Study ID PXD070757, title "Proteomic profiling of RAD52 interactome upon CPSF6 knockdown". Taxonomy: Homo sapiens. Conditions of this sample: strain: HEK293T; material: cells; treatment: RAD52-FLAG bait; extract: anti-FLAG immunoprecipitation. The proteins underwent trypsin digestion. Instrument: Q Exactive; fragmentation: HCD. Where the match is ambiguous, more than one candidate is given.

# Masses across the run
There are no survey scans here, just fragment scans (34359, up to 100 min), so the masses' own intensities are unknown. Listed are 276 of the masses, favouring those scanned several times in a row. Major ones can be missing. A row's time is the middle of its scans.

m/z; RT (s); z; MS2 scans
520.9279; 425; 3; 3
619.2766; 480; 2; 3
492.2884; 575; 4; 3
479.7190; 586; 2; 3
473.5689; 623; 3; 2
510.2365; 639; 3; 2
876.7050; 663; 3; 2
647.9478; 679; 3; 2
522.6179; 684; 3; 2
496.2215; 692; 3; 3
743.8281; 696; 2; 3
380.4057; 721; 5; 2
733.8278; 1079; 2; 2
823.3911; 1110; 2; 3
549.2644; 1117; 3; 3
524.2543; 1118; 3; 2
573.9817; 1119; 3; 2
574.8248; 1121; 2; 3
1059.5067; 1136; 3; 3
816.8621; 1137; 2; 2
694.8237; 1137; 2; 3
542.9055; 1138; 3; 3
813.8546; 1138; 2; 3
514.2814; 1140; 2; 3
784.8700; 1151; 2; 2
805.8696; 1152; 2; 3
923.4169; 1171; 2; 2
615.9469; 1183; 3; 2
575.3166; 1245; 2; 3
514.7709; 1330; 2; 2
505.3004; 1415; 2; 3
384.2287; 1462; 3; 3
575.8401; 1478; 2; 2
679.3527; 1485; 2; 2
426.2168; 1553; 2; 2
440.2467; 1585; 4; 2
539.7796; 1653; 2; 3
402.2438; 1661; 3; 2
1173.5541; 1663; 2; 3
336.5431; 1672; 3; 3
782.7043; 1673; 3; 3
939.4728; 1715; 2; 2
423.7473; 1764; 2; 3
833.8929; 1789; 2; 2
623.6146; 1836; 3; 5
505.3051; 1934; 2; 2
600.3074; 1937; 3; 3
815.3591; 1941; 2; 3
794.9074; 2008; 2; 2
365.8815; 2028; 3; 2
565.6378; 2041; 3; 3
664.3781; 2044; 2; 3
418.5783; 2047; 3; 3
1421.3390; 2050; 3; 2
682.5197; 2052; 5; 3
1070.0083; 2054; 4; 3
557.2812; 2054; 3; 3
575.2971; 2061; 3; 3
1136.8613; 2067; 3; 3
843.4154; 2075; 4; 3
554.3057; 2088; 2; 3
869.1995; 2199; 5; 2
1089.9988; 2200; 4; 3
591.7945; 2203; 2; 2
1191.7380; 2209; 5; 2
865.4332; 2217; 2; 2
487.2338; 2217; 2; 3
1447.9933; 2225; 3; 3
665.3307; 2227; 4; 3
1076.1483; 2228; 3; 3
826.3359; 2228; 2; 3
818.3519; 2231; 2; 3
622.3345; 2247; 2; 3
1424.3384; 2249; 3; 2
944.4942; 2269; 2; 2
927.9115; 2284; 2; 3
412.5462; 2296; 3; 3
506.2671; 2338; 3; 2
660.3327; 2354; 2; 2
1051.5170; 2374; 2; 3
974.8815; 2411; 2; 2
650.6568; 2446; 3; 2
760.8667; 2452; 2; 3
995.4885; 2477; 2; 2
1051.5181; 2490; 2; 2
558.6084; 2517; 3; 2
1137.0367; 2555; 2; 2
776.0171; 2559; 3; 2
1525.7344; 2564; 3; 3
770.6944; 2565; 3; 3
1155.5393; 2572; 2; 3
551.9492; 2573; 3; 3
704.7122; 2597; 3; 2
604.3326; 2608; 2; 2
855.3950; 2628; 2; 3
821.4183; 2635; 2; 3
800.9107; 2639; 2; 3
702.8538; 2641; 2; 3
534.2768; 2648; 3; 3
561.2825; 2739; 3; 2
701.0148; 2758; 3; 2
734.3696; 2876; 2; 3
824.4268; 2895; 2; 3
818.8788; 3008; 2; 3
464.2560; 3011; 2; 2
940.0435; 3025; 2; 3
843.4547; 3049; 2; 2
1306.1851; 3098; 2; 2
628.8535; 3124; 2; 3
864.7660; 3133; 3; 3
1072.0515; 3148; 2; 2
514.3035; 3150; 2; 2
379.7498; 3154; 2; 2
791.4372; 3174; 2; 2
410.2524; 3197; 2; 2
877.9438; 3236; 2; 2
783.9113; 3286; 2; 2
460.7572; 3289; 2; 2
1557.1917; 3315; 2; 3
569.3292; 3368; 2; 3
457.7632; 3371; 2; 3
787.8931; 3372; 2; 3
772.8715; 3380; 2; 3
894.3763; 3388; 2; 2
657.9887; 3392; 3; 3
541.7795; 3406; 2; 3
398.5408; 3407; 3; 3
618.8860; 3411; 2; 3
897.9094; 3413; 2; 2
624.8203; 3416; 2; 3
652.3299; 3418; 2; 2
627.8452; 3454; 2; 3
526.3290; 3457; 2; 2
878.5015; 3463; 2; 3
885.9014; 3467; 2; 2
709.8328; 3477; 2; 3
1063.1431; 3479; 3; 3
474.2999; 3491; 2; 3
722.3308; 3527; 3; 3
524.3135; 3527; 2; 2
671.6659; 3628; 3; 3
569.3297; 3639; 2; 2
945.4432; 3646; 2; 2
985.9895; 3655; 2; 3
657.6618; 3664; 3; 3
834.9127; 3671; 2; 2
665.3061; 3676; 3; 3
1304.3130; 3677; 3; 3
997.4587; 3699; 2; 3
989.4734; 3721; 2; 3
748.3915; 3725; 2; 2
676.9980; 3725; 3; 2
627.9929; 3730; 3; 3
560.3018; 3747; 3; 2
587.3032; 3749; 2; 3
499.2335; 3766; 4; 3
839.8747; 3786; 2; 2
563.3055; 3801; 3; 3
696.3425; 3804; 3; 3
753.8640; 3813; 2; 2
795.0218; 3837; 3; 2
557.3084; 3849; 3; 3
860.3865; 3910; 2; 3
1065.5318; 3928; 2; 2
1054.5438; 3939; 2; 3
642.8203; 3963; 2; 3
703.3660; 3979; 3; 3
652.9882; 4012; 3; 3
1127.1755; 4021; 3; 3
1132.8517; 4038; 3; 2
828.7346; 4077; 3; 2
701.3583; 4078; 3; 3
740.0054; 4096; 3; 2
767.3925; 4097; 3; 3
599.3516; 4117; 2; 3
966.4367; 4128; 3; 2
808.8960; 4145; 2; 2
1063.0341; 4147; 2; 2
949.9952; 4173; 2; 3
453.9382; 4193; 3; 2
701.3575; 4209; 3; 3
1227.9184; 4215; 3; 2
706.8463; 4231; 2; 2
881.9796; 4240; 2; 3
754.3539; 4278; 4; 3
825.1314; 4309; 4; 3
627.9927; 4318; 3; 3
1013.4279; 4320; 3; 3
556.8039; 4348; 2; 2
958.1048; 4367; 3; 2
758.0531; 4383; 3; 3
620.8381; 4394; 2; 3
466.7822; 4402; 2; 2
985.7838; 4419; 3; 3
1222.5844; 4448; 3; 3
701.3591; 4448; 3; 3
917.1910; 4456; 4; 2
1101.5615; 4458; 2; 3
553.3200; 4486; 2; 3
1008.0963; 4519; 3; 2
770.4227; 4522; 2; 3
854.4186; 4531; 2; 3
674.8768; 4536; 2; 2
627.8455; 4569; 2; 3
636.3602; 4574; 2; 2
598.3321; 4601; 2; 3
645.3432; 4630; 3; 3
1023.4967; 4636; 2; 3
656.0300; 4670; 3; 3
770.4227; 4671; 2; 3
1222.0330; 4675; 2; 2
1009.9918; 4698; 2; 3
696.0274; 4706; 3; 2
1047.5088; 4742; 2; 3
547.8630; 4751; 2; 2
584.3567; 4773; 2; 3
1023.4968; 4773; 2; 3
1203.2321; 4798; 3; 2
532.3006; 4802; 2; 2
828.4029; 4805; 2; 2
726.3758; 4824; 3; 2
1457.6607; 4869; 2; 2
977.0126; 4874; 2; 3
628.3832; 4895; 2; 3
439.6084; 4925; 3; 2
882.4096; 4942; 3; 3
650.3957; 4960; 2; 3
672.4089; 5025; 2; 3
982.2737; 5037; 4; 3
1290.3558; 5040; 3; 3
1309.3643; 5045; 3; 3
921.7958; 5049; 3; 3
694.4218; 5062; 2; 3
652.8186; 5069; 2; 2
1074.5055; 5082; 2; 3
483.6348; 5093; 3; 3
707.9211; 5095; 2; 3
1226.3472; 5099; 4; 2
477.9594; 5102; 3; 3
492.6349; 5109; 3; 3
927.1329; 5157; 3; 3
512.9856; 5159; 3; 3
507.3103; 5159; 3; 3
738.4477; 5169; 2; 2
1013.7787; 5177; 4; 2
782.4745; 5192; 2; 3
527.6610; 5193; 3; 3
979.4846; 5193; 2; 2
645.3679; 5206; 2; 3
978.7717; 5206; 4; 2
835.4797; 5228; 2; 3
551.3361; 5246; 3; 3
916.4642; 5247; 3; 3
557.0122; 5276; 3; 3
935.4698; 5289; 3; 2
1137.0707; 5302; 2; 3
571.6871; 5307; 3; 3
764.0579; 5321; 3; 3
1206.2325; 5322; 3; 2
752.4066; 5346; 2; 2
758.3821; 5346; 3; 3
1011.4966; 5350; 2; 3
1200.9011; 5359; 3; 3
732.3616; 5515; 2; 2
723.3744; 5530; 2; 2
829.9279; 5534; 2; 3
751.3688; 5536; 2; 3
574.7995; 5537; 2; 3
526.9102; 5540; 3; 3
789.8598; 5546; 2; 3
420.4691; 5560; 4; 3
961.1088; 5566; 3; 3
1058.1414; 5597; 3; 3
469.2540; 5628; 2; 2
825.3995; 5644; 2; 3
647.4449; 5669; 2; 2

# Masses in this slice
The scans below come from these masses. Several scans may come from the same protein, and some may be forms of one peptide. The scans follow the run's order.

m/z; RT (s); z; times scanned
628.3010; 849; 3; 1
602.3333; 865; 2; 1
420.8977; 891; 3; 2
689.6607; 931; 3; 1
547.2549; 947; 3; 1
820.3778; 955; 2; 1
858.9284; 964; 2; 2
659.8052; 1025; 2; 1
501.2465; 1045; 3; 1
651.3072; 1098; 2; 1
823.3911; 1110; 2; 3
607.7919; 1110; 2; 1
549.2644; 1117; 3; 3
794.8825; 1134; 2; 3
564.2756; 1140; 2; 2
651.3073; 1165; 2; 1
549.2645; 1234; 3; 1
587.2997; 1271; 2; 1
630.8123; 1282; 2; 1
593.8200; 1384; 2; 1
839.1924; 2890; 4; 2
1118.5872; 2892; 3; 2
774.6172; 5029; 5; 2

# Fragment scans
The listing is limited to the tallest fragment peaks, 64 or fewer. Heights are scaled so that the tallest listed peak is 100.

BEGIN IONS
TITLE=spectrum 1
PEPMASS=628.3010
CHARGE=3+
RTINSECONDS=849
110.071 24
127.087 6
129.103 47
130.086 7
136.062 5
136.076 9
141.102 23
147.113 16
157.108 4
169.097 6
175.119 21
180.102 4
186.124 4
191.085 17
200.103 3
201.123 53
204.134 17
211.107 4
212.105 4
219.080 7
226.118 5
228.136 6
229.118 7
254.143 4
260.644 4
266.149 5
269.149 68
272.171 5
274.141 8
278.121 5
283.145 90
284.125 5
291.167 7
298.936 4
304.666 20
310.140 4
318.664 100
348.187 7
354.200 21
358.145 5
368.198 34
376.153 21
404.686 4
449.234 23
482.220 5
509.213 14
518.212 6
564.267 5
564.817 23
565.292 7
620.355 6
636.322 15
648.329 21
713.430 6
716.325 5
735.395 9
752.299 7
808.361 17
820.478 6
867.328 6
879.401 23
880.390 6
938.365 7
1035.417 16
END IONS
Proposed peptide: SRPSHAVIPADQDC[Carbamidomethyl]SSR
Probability: 99%
From: DNA repair protein RAD52 homolog (RAD52, P43351)
Fragment matches: H immonium 110.071, y1-H2O 157.108, y1 175.119, b5-H2O^2 274.141, b5^2 283.145, int(PAD) 284.125, b6^2 318.664, b7^2 368.198, y4 509.213, y9^2 518.212, b6 636.322, b7 735.395, y6 752.299, y7 867.328, y8 938.365, y9 1035.417

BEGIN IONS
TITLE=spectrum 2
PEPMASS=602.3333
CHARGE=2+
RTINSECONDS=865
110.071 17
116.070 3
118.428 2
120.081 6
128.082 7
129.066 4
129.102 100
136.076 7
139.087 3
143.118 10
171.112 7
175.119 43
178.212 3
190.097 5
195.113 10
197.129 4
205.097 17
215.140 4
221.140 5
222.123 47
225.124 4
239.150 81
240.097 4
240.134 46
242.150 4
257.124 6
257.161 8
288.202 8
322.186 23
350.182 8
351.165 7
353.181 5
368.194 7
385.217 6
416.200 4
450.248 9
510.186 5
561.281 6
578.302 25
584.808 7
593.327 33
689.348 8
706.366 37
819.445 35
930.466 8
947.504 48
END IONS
Proposed peptide: QKQLQQQFR
Probability: 99%
From: DNA repair protein RAD52 homolog (RAD52, P43351)
Fragment matches: F immonium 120.081, y1 175.119, b2-H2O 239.150, b2-NH3 240.134, int(QL) 242.150, int(QQ) 257.124, b2 257.161, y2 322.186, b3-NH3 368.194, b3 385.217, y3 450.248, y4-NH3 561.281, y4 578.302, parent-H2O^2 593.327, y5 706.366, y6 819.445, y7-NH3 930.466, y7 947.504

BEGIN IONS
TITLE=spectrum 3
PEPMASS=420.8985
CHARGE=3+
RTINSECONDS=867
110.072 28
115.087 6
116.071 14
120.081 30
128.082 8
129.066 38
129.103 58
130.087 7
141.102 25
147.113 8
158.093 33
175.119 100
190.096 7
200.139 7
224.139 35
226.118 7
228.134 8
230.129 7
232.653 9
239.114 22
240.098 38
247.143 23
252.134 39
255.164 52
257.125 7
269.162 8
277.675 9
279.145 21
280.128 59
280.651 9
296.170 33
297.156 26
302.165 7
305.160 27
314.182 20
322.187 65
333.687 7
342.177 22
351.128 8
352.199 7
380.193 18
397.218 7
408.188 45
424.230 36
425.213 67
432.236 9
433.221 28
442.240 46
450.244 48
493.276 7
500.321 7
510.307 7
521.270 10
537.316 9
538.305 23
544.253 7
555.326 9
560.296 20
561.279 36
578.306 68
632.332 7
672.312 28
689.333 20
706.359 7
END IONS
Compared with scan 2, the neutral mass is about 57.02 Da heavier. The peaks in common include that scan's y1, y2, y3, y4 and y5. Shifted by that mass: that scan's b2 to 314.182, b3 to 442.240.
Proposed peptide: [Carbamidomethyl]-QKQLQQQFR
Probability: 75%
From: DNA repair protein RAD52 homolog (RAD52, P43351), if the peptide is right
Fragment matches: F immonium 120.081, a1 158.093, y1 175.119, int(QQ) 257.125, b4-H2O^2 269.162, b2-H2O 296.170, b2-NH3 297.156, y2-NH3 305.160, b2 314.182, y2 322.187, b5-NH3^2 333.687, b6-H2O^2 397.218, b3-H2O 424.230, b3-NH3 425.213, y3-H2O 432.236, y3-NH3 433.221, b3 442.240, y3 450.244, b4-H2O 537.316, y8^2 538.305, b4 555.326, y4-H2O 560.296, y4-NH3 561.279, y4 578.306, y5-NH3 689.333, y5 706.359

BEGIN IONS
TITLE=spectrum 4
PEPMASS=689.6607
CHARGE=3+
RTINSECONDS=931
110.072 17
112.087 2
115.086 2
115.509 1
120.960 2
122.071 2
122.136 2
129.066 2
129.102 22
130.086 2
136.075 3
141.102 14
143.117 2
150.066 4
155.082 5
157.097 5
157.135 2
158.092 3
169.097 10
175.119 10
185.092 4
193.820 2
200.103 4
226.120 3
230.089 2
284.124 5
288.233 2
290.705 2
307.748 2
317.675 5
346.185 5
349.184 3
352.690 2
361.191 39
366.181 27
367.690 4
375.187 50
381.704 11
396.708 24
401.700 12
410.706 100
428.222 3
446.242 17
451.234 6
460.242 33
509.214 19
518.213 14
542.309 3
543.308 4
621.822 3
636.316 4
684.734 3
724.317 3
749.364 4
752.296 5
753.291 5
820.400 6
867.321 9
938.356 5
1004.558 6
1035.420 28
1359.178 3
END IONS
Relative to scan 1, this peptide measures about 184.08 Da heavier. The peaks in common include scan 1's y1, y4, y6, y7, y8, y9 and y9^2. Moved by the same mass, divided by the ion's charge: that scan's b5^2 to 375.187 (b7^2 here), b6 to 820.400 (b8 here), b6^2 to 410.706 (b8^2 here), b7^2 to 460.242 (b9^2 here).
Proposed peptide: SPSRPSHAVIPADQDC[Carbamidomethyl]SSR
Probability: 99%
From: DNA repair protein RAD52 homolog (RAD52, P43351)
Fragment matches: H immonium 110.072, R-NH3 immonium 112.087, int(PA-CO) 141.102, a2 157.097, y1-NH3 158.092, int(PA) 169.097, y1 175.119, b2 185.092, int(PAD) 284.124, y3 349.184, b7-H2O^2 366.181, b7^2 375.187, b8-H2O^2 401.700, b8^2 410.706, b4 428.222, b9-H2O^2 451.234, b9^2 460.242, y4 509.214, y9^2 518.213, b7 749.364, y6 752.296, b8 820.400, y7 867.321, y8 938.356, y9 1035.420

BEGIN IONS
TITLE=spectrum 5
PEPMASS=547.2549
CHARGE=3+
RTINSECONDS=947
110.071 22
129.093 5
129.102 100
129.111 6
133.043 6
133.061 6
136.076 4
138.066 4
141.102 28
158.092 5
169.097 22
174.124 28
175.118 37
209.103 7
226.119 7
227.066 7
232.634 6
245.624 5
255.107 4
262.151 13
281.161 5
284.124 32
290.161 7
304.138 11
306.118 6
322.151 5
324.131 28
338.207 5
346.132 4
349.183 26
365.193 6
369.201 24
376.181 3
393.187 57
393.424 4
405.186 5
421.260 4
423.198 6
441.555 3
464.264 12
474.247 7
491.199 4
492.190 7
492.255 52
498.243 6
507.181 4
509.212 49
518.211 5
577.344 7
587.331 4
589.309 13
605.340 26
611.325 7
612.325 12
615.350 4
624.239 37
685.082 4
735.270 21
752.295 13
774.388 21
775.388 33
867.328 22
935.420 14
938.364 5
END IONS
Compared with scan 1, the neutral mass is about 243.14 Da lighter. Shared peaks include that scan's y1, y4, y6, y7, y8 and y9^2. Shifted by that mass: scan 1's b6 to 393.187 (b4 here), b7 to 492.255 (b5 here).
Proposed peptide: PSHAVIPADQDC[Carbamidomethyl]SSR
Probability: 99%
From: DNA repair protein RAD52 homolog (RAD52, P43351)
Fragment matches: H immonium 110.071, C(cam) immonium 133.043, int(PA-CO) 141.102, y1-NH3 158.092, int(PA) 169.097, y1 175.118, int(HA) 209.103, y4^2 255.107, y2 262.151, int(PAD) 284.124, b3-H2O 304.138, b3 322.151, y3 349.183, a4 365.193, b4 393.187, a5 464.264, b5-H2O 474.247, y4-H2O 491.199, y4-NH3 492.190, b5 492.255, y4 509.212, y9^2 518.211, a6 577.344, b6-H2O 587.331, b6 605.340, y5 624.239, y6-NH3 735.270, y6 752.295, y7 867.328, y8 938.364

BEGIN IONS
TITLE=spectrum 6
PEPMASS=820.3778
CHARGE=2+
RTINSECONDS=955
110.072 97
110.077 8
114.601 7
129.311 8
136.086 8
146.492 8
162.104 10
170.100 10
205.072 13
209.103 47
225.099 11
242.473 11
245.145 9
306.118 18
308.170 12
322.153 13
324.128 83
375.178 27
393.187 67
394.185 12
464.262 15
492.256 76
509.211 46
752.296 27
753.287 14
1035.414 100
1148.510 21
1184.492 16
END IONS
Same neutral mass as scan 5, at another charge and at about the same time. Shared peaks include that scan's b3, b4, b5, y4 and y6.
Proposed peptide: PSHAVIPADQDC[Carbamidomethyl]SSR
Probability: 90%
From: DNA repair protein RAD52 homolog (RAD52, P43351)
Fragment matches: H immonium 110.072, int(HA) 209.103, int(SH) 225.099, int(HAV) 308.170, b3 322.153, b4-H2O 375.178, b4 393.187, a5 464.262, b5 492.256, y4 509.211, y6 752.296, y9 1035.414, y10 1148.510

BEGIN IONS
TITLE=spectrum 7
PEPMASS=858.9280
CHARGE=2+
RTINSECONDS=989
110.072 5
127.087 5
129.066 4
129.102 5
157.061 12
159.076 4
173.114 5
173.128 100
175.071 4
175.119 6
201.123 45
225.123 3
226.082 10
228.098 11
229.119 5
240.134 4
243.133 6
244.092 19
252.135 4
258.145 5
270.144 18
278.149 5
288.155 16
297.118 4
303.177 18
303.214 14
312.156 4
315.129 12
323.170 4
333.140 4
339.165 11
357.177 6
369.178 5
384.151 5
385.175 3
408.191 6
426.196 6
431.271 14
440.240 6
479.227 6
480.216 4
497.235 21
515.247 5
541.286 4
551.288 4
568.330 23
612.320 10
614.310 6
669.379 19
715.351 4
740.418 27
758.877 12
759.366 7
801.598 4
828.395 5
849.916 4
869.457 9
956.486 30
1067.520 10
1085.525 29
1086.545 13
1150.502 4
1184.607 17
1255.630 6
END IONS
Proposed peptide: SLSSSAVESEATHQRK
Probability: 99%
From: DNA repair protein RAD52 homolog (RAD52, P43351)
Fragment matches: H immonium 110.072, y1-H2O 129.102, int(SS-H2O) 157.061, int(SA) 159.076, a2 173.128, int(SS) 175.071, b2 201.123, int(VE) 229.119, int(SAV-H2O) 240.134, int(SAV) 258.145, b3-H2O 270.144, b3 288.155, y2 303.214, int(SSSA) 333.140, b4-H2O 357.177, y3 431.271, b6-H2O 515.247, y4 568.330, b7-H2O 614.310, y5 669.379, y13^2 715.351, y6 740.418, y14^2 758.877, parent-H2O^2 849.916, y7 869.457, y8 956.486, y9-H2O 1067.520, y9 1085.525, y10 1184.607, y11 1255.630

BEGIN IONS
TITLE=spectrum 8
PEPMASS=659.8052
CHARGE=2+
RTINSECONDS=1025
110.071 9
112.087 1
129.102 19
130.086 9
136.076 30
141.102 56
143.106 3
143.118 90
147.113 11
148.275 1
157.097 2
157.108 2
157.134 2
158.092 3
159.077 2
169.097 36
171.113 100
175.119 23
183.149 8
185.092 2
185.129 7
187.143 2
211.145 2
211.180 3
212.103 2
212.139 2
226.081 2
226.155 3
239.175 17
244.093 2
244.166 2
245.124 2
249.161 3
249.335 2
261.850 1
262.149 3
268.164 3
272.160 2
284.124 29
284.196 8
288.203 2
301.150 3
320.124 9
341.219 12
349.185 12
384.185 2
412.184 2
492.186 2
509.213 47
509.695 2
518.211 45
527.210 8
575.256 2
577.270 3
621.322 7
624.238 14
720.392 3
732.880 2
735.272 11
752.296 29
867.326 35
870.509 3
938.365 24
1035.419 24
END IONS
Relative to scan 6, the neutral mass is about 321.15 Da lighter. The peaks in common include that scan's y4, y6 and y9. Shifted by that mass: scan 6's b5 to 171.113 (b2 here).
Proposed peptide: AVIPADQDC[Carbamidomethyl]SSR
Probability: 99%
From: DNA repair protein RAD52 homolog (RAD52, P43351)
Fragment matches: R-NH3 immonium 112.087, int(PA-CO) 141.102, a2 143.118, y1-H2O 157.108, y1-NH3 158.092, int(PA) 169.097, b2 171.113, y1 175.119, int(IP-CO) 183.149, int(IP) 211.145, int(DQ) 244.093, y2-NH3 245.124, y2 262.149, int(PAD) 284.124, b3 284.196, y3 349.185, int(PADQ) 412.184, y4-NH3 492.186, y4 509.213, y9-NH3^2 509.695, y9^2 518.211, int(PADQD) 527.210, y5 624.238, y6-NH3 735.272, y6 752.296, y7 867.326, y8 938.365, y9 1035.419

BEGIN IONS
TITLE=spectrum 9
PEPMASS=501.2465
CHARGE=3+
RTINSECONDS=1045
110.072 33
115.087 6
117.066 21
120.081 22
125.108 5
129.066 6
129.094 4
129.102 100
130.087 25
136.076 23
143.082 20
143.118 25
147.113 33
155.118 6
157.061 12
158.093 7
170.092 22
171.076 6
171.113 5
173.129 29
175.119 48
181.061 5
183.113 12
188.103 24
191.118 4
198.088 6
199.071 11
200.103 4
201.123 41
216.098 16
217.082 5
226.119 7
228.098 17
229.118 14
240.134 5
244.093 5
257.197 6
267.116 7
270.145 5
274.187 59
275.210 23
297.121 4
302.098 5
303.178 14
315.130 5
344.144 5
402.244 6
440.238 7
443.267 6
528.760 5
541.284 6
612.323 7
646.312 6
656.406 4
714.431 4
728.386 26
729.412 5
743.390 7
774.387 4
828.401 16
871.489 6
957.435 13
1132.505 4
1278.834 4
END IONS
Proposed peptide: LSSSAVESEATHQR
Probability: 99%
From: DNA repair protein RAD52 homolog (RAD52, P43351)
Fragment matches: H immonium 110.072, y1-NH3 158.093, a2 173.129, y1 175.119, b2-H2O 183.113, b2 201.123, b3-H2O 270.145, y2 303.178, y3 440.238, y9^2 528.760, y4 541.284, y5 612.323, y7 828.401, y8 957.435

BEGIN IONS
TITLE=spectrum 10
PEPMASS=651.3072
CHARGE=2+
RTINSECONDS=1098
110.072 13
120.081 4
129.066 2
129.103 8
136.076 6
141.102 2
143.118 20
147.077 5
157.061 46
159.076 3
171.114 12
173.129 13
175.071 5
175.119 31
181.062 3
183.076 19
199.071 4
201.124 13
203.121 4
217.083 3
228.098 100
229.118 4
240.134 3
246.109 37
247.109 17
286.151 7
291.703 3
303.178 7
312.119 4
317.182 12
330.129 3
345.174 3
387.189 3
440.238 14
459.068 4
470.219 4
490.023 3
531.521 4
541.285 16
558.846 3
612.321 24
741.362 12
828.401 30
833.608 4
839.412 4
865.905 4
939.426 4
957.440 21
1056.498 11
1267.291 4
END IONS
Relative to scan 9, this peptide measures about 200.12 Da lighter. Recurring here: that scan's y1, y2, y3, y4, y5, y7 and y8.
Proposed peptide: SSAVESEATHQR
Probability: 99%
From: DNA repair protein RAD52 homolog (RAD52, P43351)
Fragment matches: H immonium 110.072, int(AV-CO) 143.118, a2 147.077, b2-H2O 157.061, int(SA) 159.076, int(AV) 171.114, b2 175.071, y1 175.119, int(ES-H2O) 199.071, int(VE-CO) 201.124, int(ES) 217.083, b3-H2O 228.098, int(VE) 229.118, b3 246.109, y2-NH3 286.151, y2 303.178, a4 317.182, b4 345.174, int(SAVE) 387.189, y3 440.238, y8-H2O^2 470.219, y4 541.285, y5 612.321, y6 741.362, y7 828.401, y8-H2O 939.426, y8 957.440, y9 1056.498

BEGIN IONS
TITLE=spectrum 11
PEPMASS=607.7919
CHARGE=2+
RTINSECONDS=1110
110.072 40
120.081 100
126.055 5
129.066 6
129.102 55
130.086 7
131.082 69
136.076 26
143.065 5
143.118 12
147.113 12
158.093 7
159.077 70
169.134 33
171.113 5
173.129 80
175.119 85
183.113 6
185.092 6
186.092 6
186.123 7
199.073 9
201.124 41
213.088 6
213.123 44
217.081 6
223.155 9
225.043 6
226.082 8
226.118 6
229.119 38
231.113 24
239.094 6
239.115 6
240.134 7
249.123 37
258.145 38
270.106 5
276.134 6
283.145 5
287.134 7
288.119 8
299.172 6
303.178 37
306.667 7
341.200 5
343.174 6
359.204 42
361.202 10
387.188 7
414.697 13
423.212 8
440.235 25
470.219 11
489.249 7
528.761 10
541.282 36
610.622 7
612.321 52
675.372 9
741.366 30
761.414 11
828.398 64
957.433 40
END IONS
Relative to scan 10, the neutral mass is about 87.03 Da lighter. Recurring here: scan 10's y1, y2, y3, y4, y5, y6, y7 and y8. Shifted by that mass: that scan's b3 to 159.077 (b2 here), b4 to 258.145 (b3 here).
Proposed peptide: SAVESEATHQR
Probability: 99%
From: DNA repair protein RAD52 homolog (RAD52, P43351)
Fragment matches: H immonium 110.072, a2 131.082, int(AV-CO) 143.118, y1-NH3 158.093, b2 159.077, int(AV) 171.113, y1 175.119, int(ES-H2O) 199.073, int(VE-CO) 201.124, int(ES) 217.081, int(VE) 229.119, int(TH) 239.115, b3-H2O 240.134, b3 258.145, int(SEA) 288.119, y2 303.178, y5^2 306.667, b4 387.188, y7^2 414.697, y3-NH3 423.212, y3 440.235, y8-H2O^2 470.219, y9^2 528.761, y4 541.282, y5 612.321, y6 741.366, y7 828.398, y8 957.433

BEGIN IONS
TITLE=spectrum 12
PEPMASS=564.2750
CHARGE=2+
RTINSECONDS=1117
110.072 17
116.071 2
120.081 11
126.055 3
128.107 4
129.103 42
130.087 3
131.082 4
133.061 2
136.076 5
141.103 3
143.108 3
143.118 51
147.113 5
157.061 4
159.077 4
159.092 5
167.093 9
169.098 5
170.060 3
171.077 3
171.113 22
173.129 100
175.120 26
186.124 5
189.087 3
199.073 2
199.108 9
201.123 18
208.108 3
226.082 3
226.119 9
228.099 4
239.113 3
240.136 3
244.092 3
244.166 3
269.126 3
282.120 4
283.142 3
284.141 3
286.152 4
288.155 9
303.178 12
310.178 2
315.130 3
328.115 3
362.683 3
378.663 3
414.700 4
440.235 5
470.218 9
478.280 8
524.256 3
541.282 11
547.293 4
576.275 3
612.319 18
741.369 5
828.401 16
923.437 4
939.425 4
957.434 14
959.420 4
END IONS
Relative to scan 11, the neutral mass is about 87.03 Da lighter. The peaks in common include that scan's y2, y3, y4, y5, y6, y7, y7^2 and y8. Shifted by that mass: scan 11's b3 to 171.113 (b2 here).
Proposed peptide: AVESEATHQR
Probability: 99%
From: DNA repair protein RAD52 homolog (RAD52, P43351)
Fragment matches: H immonium 110.072, a2 143.118, b2 171.113, y1 175.120, y2-NH3 286.152, y2 303.178, y7^2 414.700, y3 440.235, y8-H2O^2 470.218, y4-NH3 524.256, y4 541.282, y5 612.319, y6 741.369, y7 828.401, y8-H2O 939.425, y8 957.434

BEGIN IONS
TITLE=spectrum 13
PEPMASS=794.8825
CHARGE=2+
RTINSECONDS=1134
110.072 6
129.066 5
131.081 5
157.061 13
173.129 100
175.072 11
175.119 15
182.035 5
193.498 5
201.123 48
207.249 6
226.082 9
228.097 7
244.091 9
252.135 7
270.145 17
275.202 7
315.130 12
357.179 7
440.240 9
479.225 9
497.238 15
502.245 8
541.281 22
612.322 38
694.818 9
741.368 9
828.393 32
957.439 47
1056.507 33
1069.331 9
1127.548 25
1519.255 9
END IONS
Relative to scan 9, this peptide measures about 87.03 Da heavier. The peaks in common include that scan's y1, y3, y4, y5, y7 and y8.
Proposed peptide: SLSSSAVESEATHQR
Probability: 99%
From: DNA repair protein RAD52 homolog (RAD52, P43351)
Fragment matches: H immonium 110.072, int(SS-H2O) 157.061, a2 173.129, int(SS) 175.072, y1 175.119, b2 201.123, b3-H2O 270.145, b4-H2O 357.179, y3 440.240, y8^2 479.225, y4 541.281, y5 612.322, y13^2 694.818, y6 741.368, y7 828.393, y8 957.439, y9 1056.507, y10 1127.548

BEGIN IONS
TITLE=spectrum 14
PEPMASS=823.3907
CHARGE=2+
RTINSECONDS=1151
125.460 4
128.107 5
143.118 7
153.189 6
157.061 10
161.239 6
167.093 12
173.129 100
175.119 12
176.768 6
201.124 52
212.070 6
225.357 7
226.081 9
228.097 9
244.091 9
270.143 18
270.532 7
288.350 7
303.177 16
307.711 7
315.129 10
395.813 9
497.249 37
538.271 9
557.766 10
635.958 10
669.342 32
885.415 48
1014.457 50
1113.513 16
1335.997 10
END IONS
Relative to scan 13, this peptide measures about 57.02 Da heavier. Shared peaks include scan 13's b2 and y1. Moved by the same mass: that scan's y5 to 669.342, y7 to 885.415, y8 to 1014.457.
Proposed peptide: SLSSSAVESEATH[Carbamidomethyl]QR
Probability: 75%
From: DNA repair protein RAD52 homolog (RAD52, P43351), if the peptide is right
Fragment matches: a2 173.129, y1 175.119, b2 201.124, b3-H2O 270.143, y2 303.177, y5 669.342, y7 885.415, y8 1014.457

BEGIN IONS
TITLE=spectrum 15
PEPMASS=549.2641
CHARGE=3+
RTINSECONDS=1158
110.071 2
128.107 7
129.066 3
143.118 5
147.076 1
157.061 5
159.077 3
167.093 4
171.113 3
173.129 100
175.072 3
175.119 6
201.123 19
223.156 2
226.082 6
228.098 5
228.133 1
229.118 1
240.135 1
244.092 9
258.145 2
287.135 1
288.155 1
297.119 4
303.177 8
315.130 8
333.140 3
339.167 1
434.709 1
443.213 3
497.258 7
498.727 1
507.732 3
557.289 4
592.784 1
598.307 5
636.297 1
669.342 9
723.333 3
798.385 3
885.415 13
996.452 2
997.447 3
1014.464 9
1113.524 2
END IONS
Against scan 13, the neutral mass is about 57.02 Da heavier. The peaks in common include scan 13's b2 and y1. Moved by the same mass: that scan's y3 to 497.258, y4 to 598.307, y5 to 669.342, y6 to 798.385, y7 to 885.415.
Proposed peptide: SLSSSAVESEATH[Carbamidomethyl]QR
Probability: 90%
From: DNA repair protein RAD52 homolog (RAD52, P43351)
Fragment matches: H immonium 110.071, int(AV-CO) 143.118, int(SS-CO) 147.076, int(SS-H2O) 157.061, int(SA) 159.077, int(AV) 171.113, a2 173.129, int(SS) 175.072, y1 175.119, b2 201.123, int(VE) 229.118, int(SAV-H2O) 240.135, int(SAV) 258.145, b3 288.155, y2 303.177, int(SSSA) 333.140, y7^2 443.213, y3 497.258, y8-H2O^2 498.727, y8^2 507.732, y10^2 592.784, y4 598.307, y11^2 636.297, y5 669.342, y13^2 723.333, y6 798.385, y7 885.415, y8-H2O 996.452, y8-NH3 997.447, y8 1014.464, y9 1113.524

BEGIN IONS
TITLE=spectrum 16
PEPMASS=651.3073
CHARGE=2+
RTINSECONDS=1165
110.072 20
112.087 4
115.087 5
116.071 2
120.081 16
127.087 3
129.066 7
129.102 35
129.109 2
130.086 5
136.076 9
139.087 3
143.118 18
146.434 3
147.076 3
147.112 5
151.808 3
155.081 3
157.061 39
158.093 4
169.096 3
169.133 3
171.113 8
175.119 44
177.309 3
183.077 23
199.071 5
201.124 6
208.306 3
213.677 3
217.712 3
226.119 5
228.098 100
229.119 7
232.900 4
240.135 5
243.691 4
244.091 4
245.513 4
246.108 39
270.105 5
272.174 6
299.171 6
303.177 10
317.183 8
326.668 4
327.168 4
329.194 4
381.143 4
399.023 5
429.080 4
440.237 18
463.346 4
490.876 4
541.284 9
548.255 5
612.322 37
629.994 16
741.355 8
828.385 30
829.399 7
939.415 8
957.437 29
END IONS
The same precursor as scan 10. Shared peaks include scan 10's b3, y1, y2, y3, y4, y5 and y8.
Proposed peptide: SSAVESEATHQR
Probability: 99%
From: DNA repair protein RAD52 homolog (RAD52, P43351)
Fragment matches: H immonium 110.072, R-NH3 immonium 112.087, int(AV-CO) 143.118, a2 147.076, b2-H2O 157.061, y1-NH3 158.093, int(AV) 171.113, y1 175.119, int(VE-CO) 201.124, b3-H2O 228.098, int(VE) 229.119, b3 246.108, y2 303.177, b4-H2O 327.168, y3 440.237, y4 541.284, y5 612.322, y8 957.437

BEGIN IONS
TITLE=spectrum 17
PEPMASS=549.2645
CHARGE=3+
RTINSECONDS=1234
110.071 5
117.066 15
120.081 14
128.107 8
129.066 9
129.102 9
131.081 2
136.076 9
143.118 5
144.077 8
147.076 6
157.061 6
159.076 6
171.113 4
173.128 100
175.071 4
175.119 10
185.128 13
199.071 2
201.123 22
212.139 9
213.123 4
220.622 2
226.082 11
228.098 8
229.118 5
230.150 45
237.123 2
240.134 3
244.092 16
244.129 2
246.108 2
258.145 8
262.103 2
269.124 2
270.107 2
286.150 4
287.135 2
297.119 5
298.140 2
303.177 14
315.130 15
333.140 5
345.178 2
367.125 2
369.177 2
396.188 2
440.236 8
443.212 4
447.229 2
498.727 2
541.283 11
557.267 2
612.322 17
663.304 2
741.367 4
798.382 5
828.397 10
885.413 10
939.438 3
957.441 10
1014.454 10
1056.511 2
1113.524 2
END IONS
Relative to scan 13, this peptide measures about 57.02 Da heavier. The peaks in common include that scan's y1, y3, y4, y5, y6, y7, y8 and y9. Shifted by that mass: scan 13's b2 to 258.145.
Proposed peptide: [Carbamidomethyl]-SLSSSAVESEATHQR
Probability: 60%
Also possible: SLSSSAVESE[Carbamidomethyl]ATHQR [15%]
Positional isomers that this scan does not fully resolve.
From: DNA repair protein RAD52 homolog (RAD52, P43351), if the peptide is right
Fragment matches for the leading candidate: H immonium 110.071, a1 117.066, y1 175.119, y3^2 220.622, int(SSA-H2O) 228.098, a2 230.150, b2-H2O 240.134, int(SSS-H2O) 244.092, int(SSA) 246.108, b2 258.145, int(SSS) 262.103, y2-NH3 286.150, y2 303.177, int(SSSA) 333.140, b3 345.178, y3 440.236, y4 541.283, y5 612.322, b13-H2O^2 663.304, y6 741.367, y7 828.397, y8-H2O 939.438, y8 957.441, y9 1056.511

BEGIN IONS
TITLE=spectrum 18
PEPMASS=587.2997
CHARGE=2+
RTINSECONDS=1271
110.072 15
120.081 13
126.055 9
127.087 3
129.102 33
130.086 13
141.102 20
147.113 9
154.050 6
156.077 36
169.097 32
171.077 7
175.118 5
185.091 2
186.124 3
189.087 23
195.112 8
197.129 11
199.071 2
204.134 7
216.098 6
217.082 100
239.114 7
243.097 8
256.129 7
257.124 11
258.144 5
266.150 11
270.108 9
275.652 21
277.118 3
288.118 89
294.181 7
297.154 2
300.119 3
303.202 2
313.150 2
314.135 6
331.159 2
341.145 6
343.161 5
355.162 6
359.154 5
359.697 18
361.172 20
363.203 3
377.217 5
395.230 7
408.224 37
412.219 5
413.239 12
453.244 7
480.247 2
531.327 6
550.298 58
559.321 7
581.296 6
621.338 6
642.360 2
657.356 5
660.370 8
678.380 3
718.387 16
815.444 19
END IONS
Proposed peptide: SEAAPPAPPVTH
Probability: 99%
From: DNA repair protein RAD52 homolog (RAD52, P43351)
Fragment matches: H immonium 110.072, int(AP-CO) 141.102, y1 156.077, int(AP) 169.097, a2 189.087, int(PP) 195.112, int(PV) 197.129, b2-H2O 199.071, b2 217.082, y2-H2O 239.114, y2 257.124, int(APP) 266.150, b3-H2O 270.108, b3 288.118, int(PPV) 294.181, a4 331.159, b4-H2O 341.145, b4 359.154, y7^2 359.697, int(PPAP) 363.203, int(PPVT) 395.230, y8^2 408.224, y4 453.244, y5 550.298, int(PPAPPV) 559.321, y6 621.338, y7 718.387, y8 815.444

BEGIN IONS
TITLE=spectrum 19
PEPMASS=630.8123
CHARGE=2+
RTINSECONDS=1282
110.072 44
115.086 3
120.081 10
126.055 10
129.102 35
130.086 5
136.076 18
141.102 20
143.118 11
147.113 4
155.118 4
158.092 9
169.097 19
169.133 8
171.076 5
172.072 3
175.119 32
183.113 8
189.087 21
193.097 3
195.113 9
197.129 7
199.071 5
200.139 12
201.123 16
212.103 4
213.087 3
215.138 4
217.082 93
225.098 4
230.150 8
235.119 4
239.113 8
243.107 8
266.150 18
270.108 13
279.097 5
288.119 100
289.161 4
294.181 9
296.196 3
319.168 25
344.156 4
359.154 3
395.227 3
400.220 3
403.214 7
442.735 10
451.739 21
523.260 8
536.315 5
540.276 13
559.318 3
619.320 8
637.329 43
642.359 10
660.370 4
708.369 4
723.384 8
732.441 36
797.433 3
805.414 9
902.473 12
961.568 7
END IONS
Compared with scan 18, this peptide measures about 87.03 Da heavier. Shared peaks include scan 18's b2, b3 and b4. Shifted by that mass: that scan's y1 to 243.107 (y2 here), y2 to 344.156 (y3 here), y4 to 540.276 (y5 here), y5 to 637.329 (y6 here), y6 to 708.369 (y7 here).
Proposed peptide: SEAAPPAPPVTHS
Probability: 99%
From: DNA repair protein RAD52 homolog (RAD52, P43351)
Fragment matches: H immonium 110.072, int(AP-CO) 141.102, int(AP) 169.097, int(PV-CO) 169.133, int(VT-H2O) 183.113, a2 189.087, int(PP) 195.113, int(PV) 197.129, b2-H2O 199.071, int(VT) 201.123, b2 217.082, y2-H2O 225.098, int(TH) 239.113, y2 243.107, int(APP) 266.150, b3-H2O 270.108, b3 288.119, int(PPV) 294.181, y6^2 319.168, y3 344.156, b4 359.154, int(PPVT) 395.227, y8^2 403.214, y9-H2O^2 442.735, y9^2 451.739, y5 540.276, y6-H2O 619.320, y6 637.329, y7 708.369, y8 805.414, y9 902.473

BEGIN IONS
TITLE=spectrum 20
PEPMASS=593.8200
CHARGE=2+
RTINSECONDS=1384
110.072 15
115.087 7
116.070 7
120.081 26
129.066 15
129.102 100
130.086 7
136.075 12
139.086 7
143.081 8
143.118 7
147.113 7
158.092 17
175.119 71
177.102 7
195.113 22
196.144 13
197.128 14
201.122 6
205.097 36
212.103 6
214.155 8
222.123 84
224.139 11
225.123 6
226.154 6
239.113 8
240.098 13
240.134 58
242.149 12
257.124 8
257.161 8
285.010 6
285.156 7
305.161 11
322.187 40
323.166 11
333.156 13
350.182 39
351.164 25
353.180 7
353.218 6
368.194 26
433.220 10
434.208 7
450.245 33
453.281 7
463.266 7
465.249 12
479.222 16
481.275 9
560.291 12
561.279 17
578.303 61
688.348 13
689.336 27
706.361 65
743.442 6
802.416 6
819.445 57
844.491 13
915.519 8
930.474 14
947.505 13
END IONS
Against scan 2, the neutral mass is about 17.03 Da lighter. The peaks in common include that scan's y1, y2, y3, y4, y5, y6 and y7. Moved by the same mass: that scan's b2 to 240.134, b3 to 368.194.
Proposed peptide: [Gln->pyro-Glu]-QKQLQQQFR
Probability: 99%
From: DNA repair protein RAD52 homolog (RAD52, P43351)
Fragment matches: F immonium 120.081, y1-NH3 158.092, y1 175.119, int(QL-CO) 214.155, b2-H2O 222.123, b2 240.134, int(QL) 242.149, int(QQ) 257.124, int(KQ) 257.161, y2-NH3 305.161, y2 322.187, b3-H2O 350.182, b3-NH3 351.164, b3 368.194, y3-NH3 433.220, y3 450.245, a4 453.281, b4-H2O 463.266, b4 481.275, y4-H2O 560.291, y4-NH3 561.279, y4 578.303, y5-NH3 689.336, y5 706.361, y6-NH3 802.416, y6 819.445, y7-NH3 930.474, y7 947.505

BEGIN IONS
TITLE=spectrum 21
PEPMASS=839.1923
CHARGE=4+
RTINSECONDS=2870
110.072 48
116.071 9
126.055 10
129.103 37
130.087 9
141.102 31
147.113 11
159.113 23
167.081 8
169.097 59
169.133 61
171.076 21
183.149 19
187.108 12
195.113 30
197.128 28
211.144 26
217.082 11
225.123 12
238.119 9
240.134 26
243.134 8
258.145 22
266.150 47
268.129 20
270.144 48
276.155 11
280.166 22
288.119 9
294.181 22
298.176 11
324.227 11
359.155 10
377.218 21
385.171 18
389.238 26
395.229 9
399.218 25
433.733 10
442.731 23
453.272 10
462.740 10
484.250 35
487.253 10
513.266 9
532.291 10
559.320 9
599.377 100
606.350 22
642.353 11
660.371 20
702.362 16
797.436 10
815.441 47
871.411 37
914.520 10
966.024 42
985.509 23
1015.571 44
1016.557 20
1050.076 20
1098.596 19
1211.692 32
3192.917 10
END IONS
Proposed peptide: VSTPSAEKSEAAPPAPPVTHSTPVTVSEPLLEK
Probability: 90%
From: DNA repair protein RAD52 homolog (RAD52, P43351)
Fragment matches: H immonium 110.072, y1-H2O 129.103, y1-NH3 130.087, y1 147.113, a2 159.113, b2-H2O 169.097, int(PV-CO) 169.133, int(PL-CO) 183.149, b2 187.108, int(PP) 195.113, int(PV) 197.128, int(PL) 211.144, int(SE) 217.082, int(LE-H2O) 225.123, int(AAP) 240.134, int(LE) 243.134, y2-H2O 258.145, int(APP) 266.150, b3-H2O 270.144, y2 276.155, int(PVT-H2O) 280.166, int(SAE) 288.119, int(PPV) 294.181, int(PVT) 298.176, int(PLL) 324.227, int(SEAA) 359.155, int(PSAE) 385.171, y3 389.238, int(PPVT) 395.229, y7-H2O^2 399.218, int(EPLL) 453.272, int(PSAEK) 513.266, int(PPVTH) 532.291, y5 599.377, y11^2 606.350, y7-H2O 797.436, y7 815.441, y8 914.520, y18^2 966.024, y9 1015.571, y20^2 1050.076, y21^2 1098.596, y11 1211.692

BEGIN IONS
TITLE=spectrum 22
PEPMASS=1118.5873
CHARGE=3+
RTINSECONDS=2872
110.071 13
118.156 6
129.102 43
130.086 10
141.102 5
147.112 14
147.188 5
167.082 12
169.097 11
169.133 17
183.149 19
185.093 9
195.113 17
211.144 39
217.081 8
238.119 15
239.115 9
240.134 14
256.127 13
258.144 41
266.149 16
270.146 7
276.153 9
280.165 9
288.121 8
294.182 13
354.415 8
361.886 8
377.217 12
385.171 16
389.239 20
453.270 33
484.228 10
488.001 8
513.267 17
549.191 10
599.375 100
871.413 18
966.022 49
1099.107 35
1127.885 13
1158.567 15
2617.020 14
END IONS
Same neutral mass as scan 21, in a different charge state and at about the same time. Recurring here: scan 21's y1, y2, y3, y5 and y18^2.
Proposed peptide: VSTPSAEKSEAAPPAPPVTHSTPVTVSEPLLEK
Probability: 60%
From: DNA repair protein RAD52 homolog (RAD52, P43351), if the peptide is right
Fragment matches: H immonium 110.071, y1-H2O 129.102, y1-NH3 130.086, y1 147.112, b2-H2O 169.097, int(PSA-H2O) 238.119, int(AAP) 240.134, int(PSA) 256.127, y2-H2O 258.144, int(APP) 266.149, b3-H2O 270.146, y2 276.153, int(SAE) 288.121, int(PPV) 294.182, int(PSAE) 385.171, y3 389.239, int(EPLL) 453.270, int(PSAEK) 513.267, y5 599.375, y18^2 966.022, b12 1158.567

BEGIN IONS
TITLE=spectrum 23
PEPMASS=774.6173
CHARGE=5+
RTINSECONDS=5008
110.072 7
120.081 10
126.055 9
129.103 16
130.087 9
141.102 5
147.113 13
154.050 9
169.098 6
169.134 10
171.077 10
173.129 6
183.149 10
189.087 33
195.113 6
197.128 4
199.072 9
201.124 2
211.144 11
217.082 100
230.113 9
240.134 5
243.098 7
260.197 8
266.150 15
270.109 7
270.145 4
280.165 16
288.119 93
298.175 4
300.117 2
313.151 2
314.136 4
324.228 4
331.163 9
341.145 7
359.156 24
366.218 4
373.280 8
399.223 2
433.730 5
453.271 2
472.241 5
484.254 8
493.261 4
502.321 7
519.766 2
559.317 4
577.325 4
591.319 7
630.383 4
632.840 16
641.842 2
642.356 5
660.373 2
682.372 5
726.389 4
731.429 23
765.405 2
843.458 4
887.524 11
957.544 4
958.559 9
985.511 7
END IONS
Against scan 19, this peptide measures about 2608.44 Da heavier. Shared peaks include scan 19's b2, b3 and b4.
Proposed peptide: SEAAPPAPPVTHSTPVTVSEPLLEKDFLAGVTQELIK
Probability: 90%
From: DNA repair protein RAD52 homolog (RAD52, P43351)
Fragment matches: H immonium 110.072, F immonium 120.081, y1-H2O 129.103, y1-NH3 130.087, int(AP-CO) 141.102, y1 147.113, int(AP) 169.098, int(PV-CO) 169.134, int(VT-CO) 173.129, int(PL-CO) 183.149, a2 189.087, int(PP) 195.113, int(PV) 197.128, b2-H2O 199.072, int(VT) 201.124, int(PL) 211.144, b2 217.082, int(TQ) 230.113, int(AAP) 240.134, y2 260.197, int(APP) 266.150, b3-H2O 270.109, int(PVT-H2O) 280.165, b3 288.119, int(PVT) 298.175, int(SEP) 314.136, int(PLL) 324.228, a4 331.163, b4-H2O 341.145, b4 359.156, y6^2 366.218, y3 373.280, int(TPVT) 399.223, int(EPLL) 453.271, int(TQEL) 472.241, y4 502.321, y5 630.383, y6 731.429, y8 887.524, y17^2 957.544, y9 958.559

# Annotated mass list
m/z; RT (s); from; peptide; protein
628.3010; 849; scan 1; SRPSHAVIPADQDC[Carbamidomethyl]SSR; RAD52
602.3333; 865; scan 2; QKQLQQQFR; RAD52
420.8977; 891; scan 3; [Carbamidomethyl]-QKQLQQQFR (uncertain); RAD52, if the peptide is right
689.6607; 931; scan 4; SPSRPSHAVIPADQDC[Carbamidomethyl]SSR; RAD52
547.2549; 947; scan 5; PSHAVIPADQDC[Carbamidomethyl]SSR; RAD52
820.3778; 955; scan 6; PSHAVIPADQDC[Carbamidomethyl]SSR; RAD52
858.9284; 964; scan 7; SLSSSAVESEATHQRK; RAD52
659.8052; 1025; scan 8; AVIPADQDC[Carbamidomethyl]SSR; RAD52
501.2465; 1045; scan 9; LSSSAVESEATHQR; RAD52
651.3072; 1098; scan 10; SSAVESEATHQR; RAD52
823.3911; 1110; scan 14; SLSSSAVESEATH[Carbamidomethyl]QR (uncertain); RAD52, if the peptide is right
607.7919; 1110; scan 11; SAVESEATHQR; RAD52
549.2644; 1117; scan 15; SLSSSAVESEATH[Carbamidomethyl]QR; RAD52
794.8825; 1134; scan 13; SLSSSAVESEATHQR; RAD52
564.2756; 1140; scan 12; AVESEATHQR; RAD52
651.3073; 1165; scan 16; SSAVESEATHQR; RAD52
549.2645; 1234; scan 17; [Carbamidomethyl]-SLSSSAVESEATHQR (uncertain); RAD52, if the peptide is right
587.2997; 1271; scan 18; SEAAPPAPPVTH; RAD52
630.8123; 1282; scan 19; SEAAPPAPPVTHS; RAD52
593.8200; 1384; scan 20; [Gln->pyro-Glu]-QKQLQQQFR; RAD52
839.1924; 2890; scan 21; VSTPSAEKSEAAPPAPPVTHSTPVTVSEPLLEK; RAD52
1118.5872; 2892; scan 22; VSTPSAEKSEAAPPAPPVTHSTPVTVSEPLLEK (uncertain); RAD52, if the peptide is right
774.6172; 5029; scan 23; SEAAPPAPPVTHSTPVTVSEPLLEKDFLAGVTQELIK; RAD52

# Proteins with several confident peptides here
- Scans 1, 2, 4, 5, 6, 7, 8, 9, 10, 11, 12, 13, 15, 16, 18, 19, 20, 21 and 23: 15 peptides of DNA repair protein RAD52 homolog (RAD52, P43351). These scans cover residues 224-258, 261-269 and 279-323 of its 418 residues. Scans 3, 14, 17 and 22 may belong here too.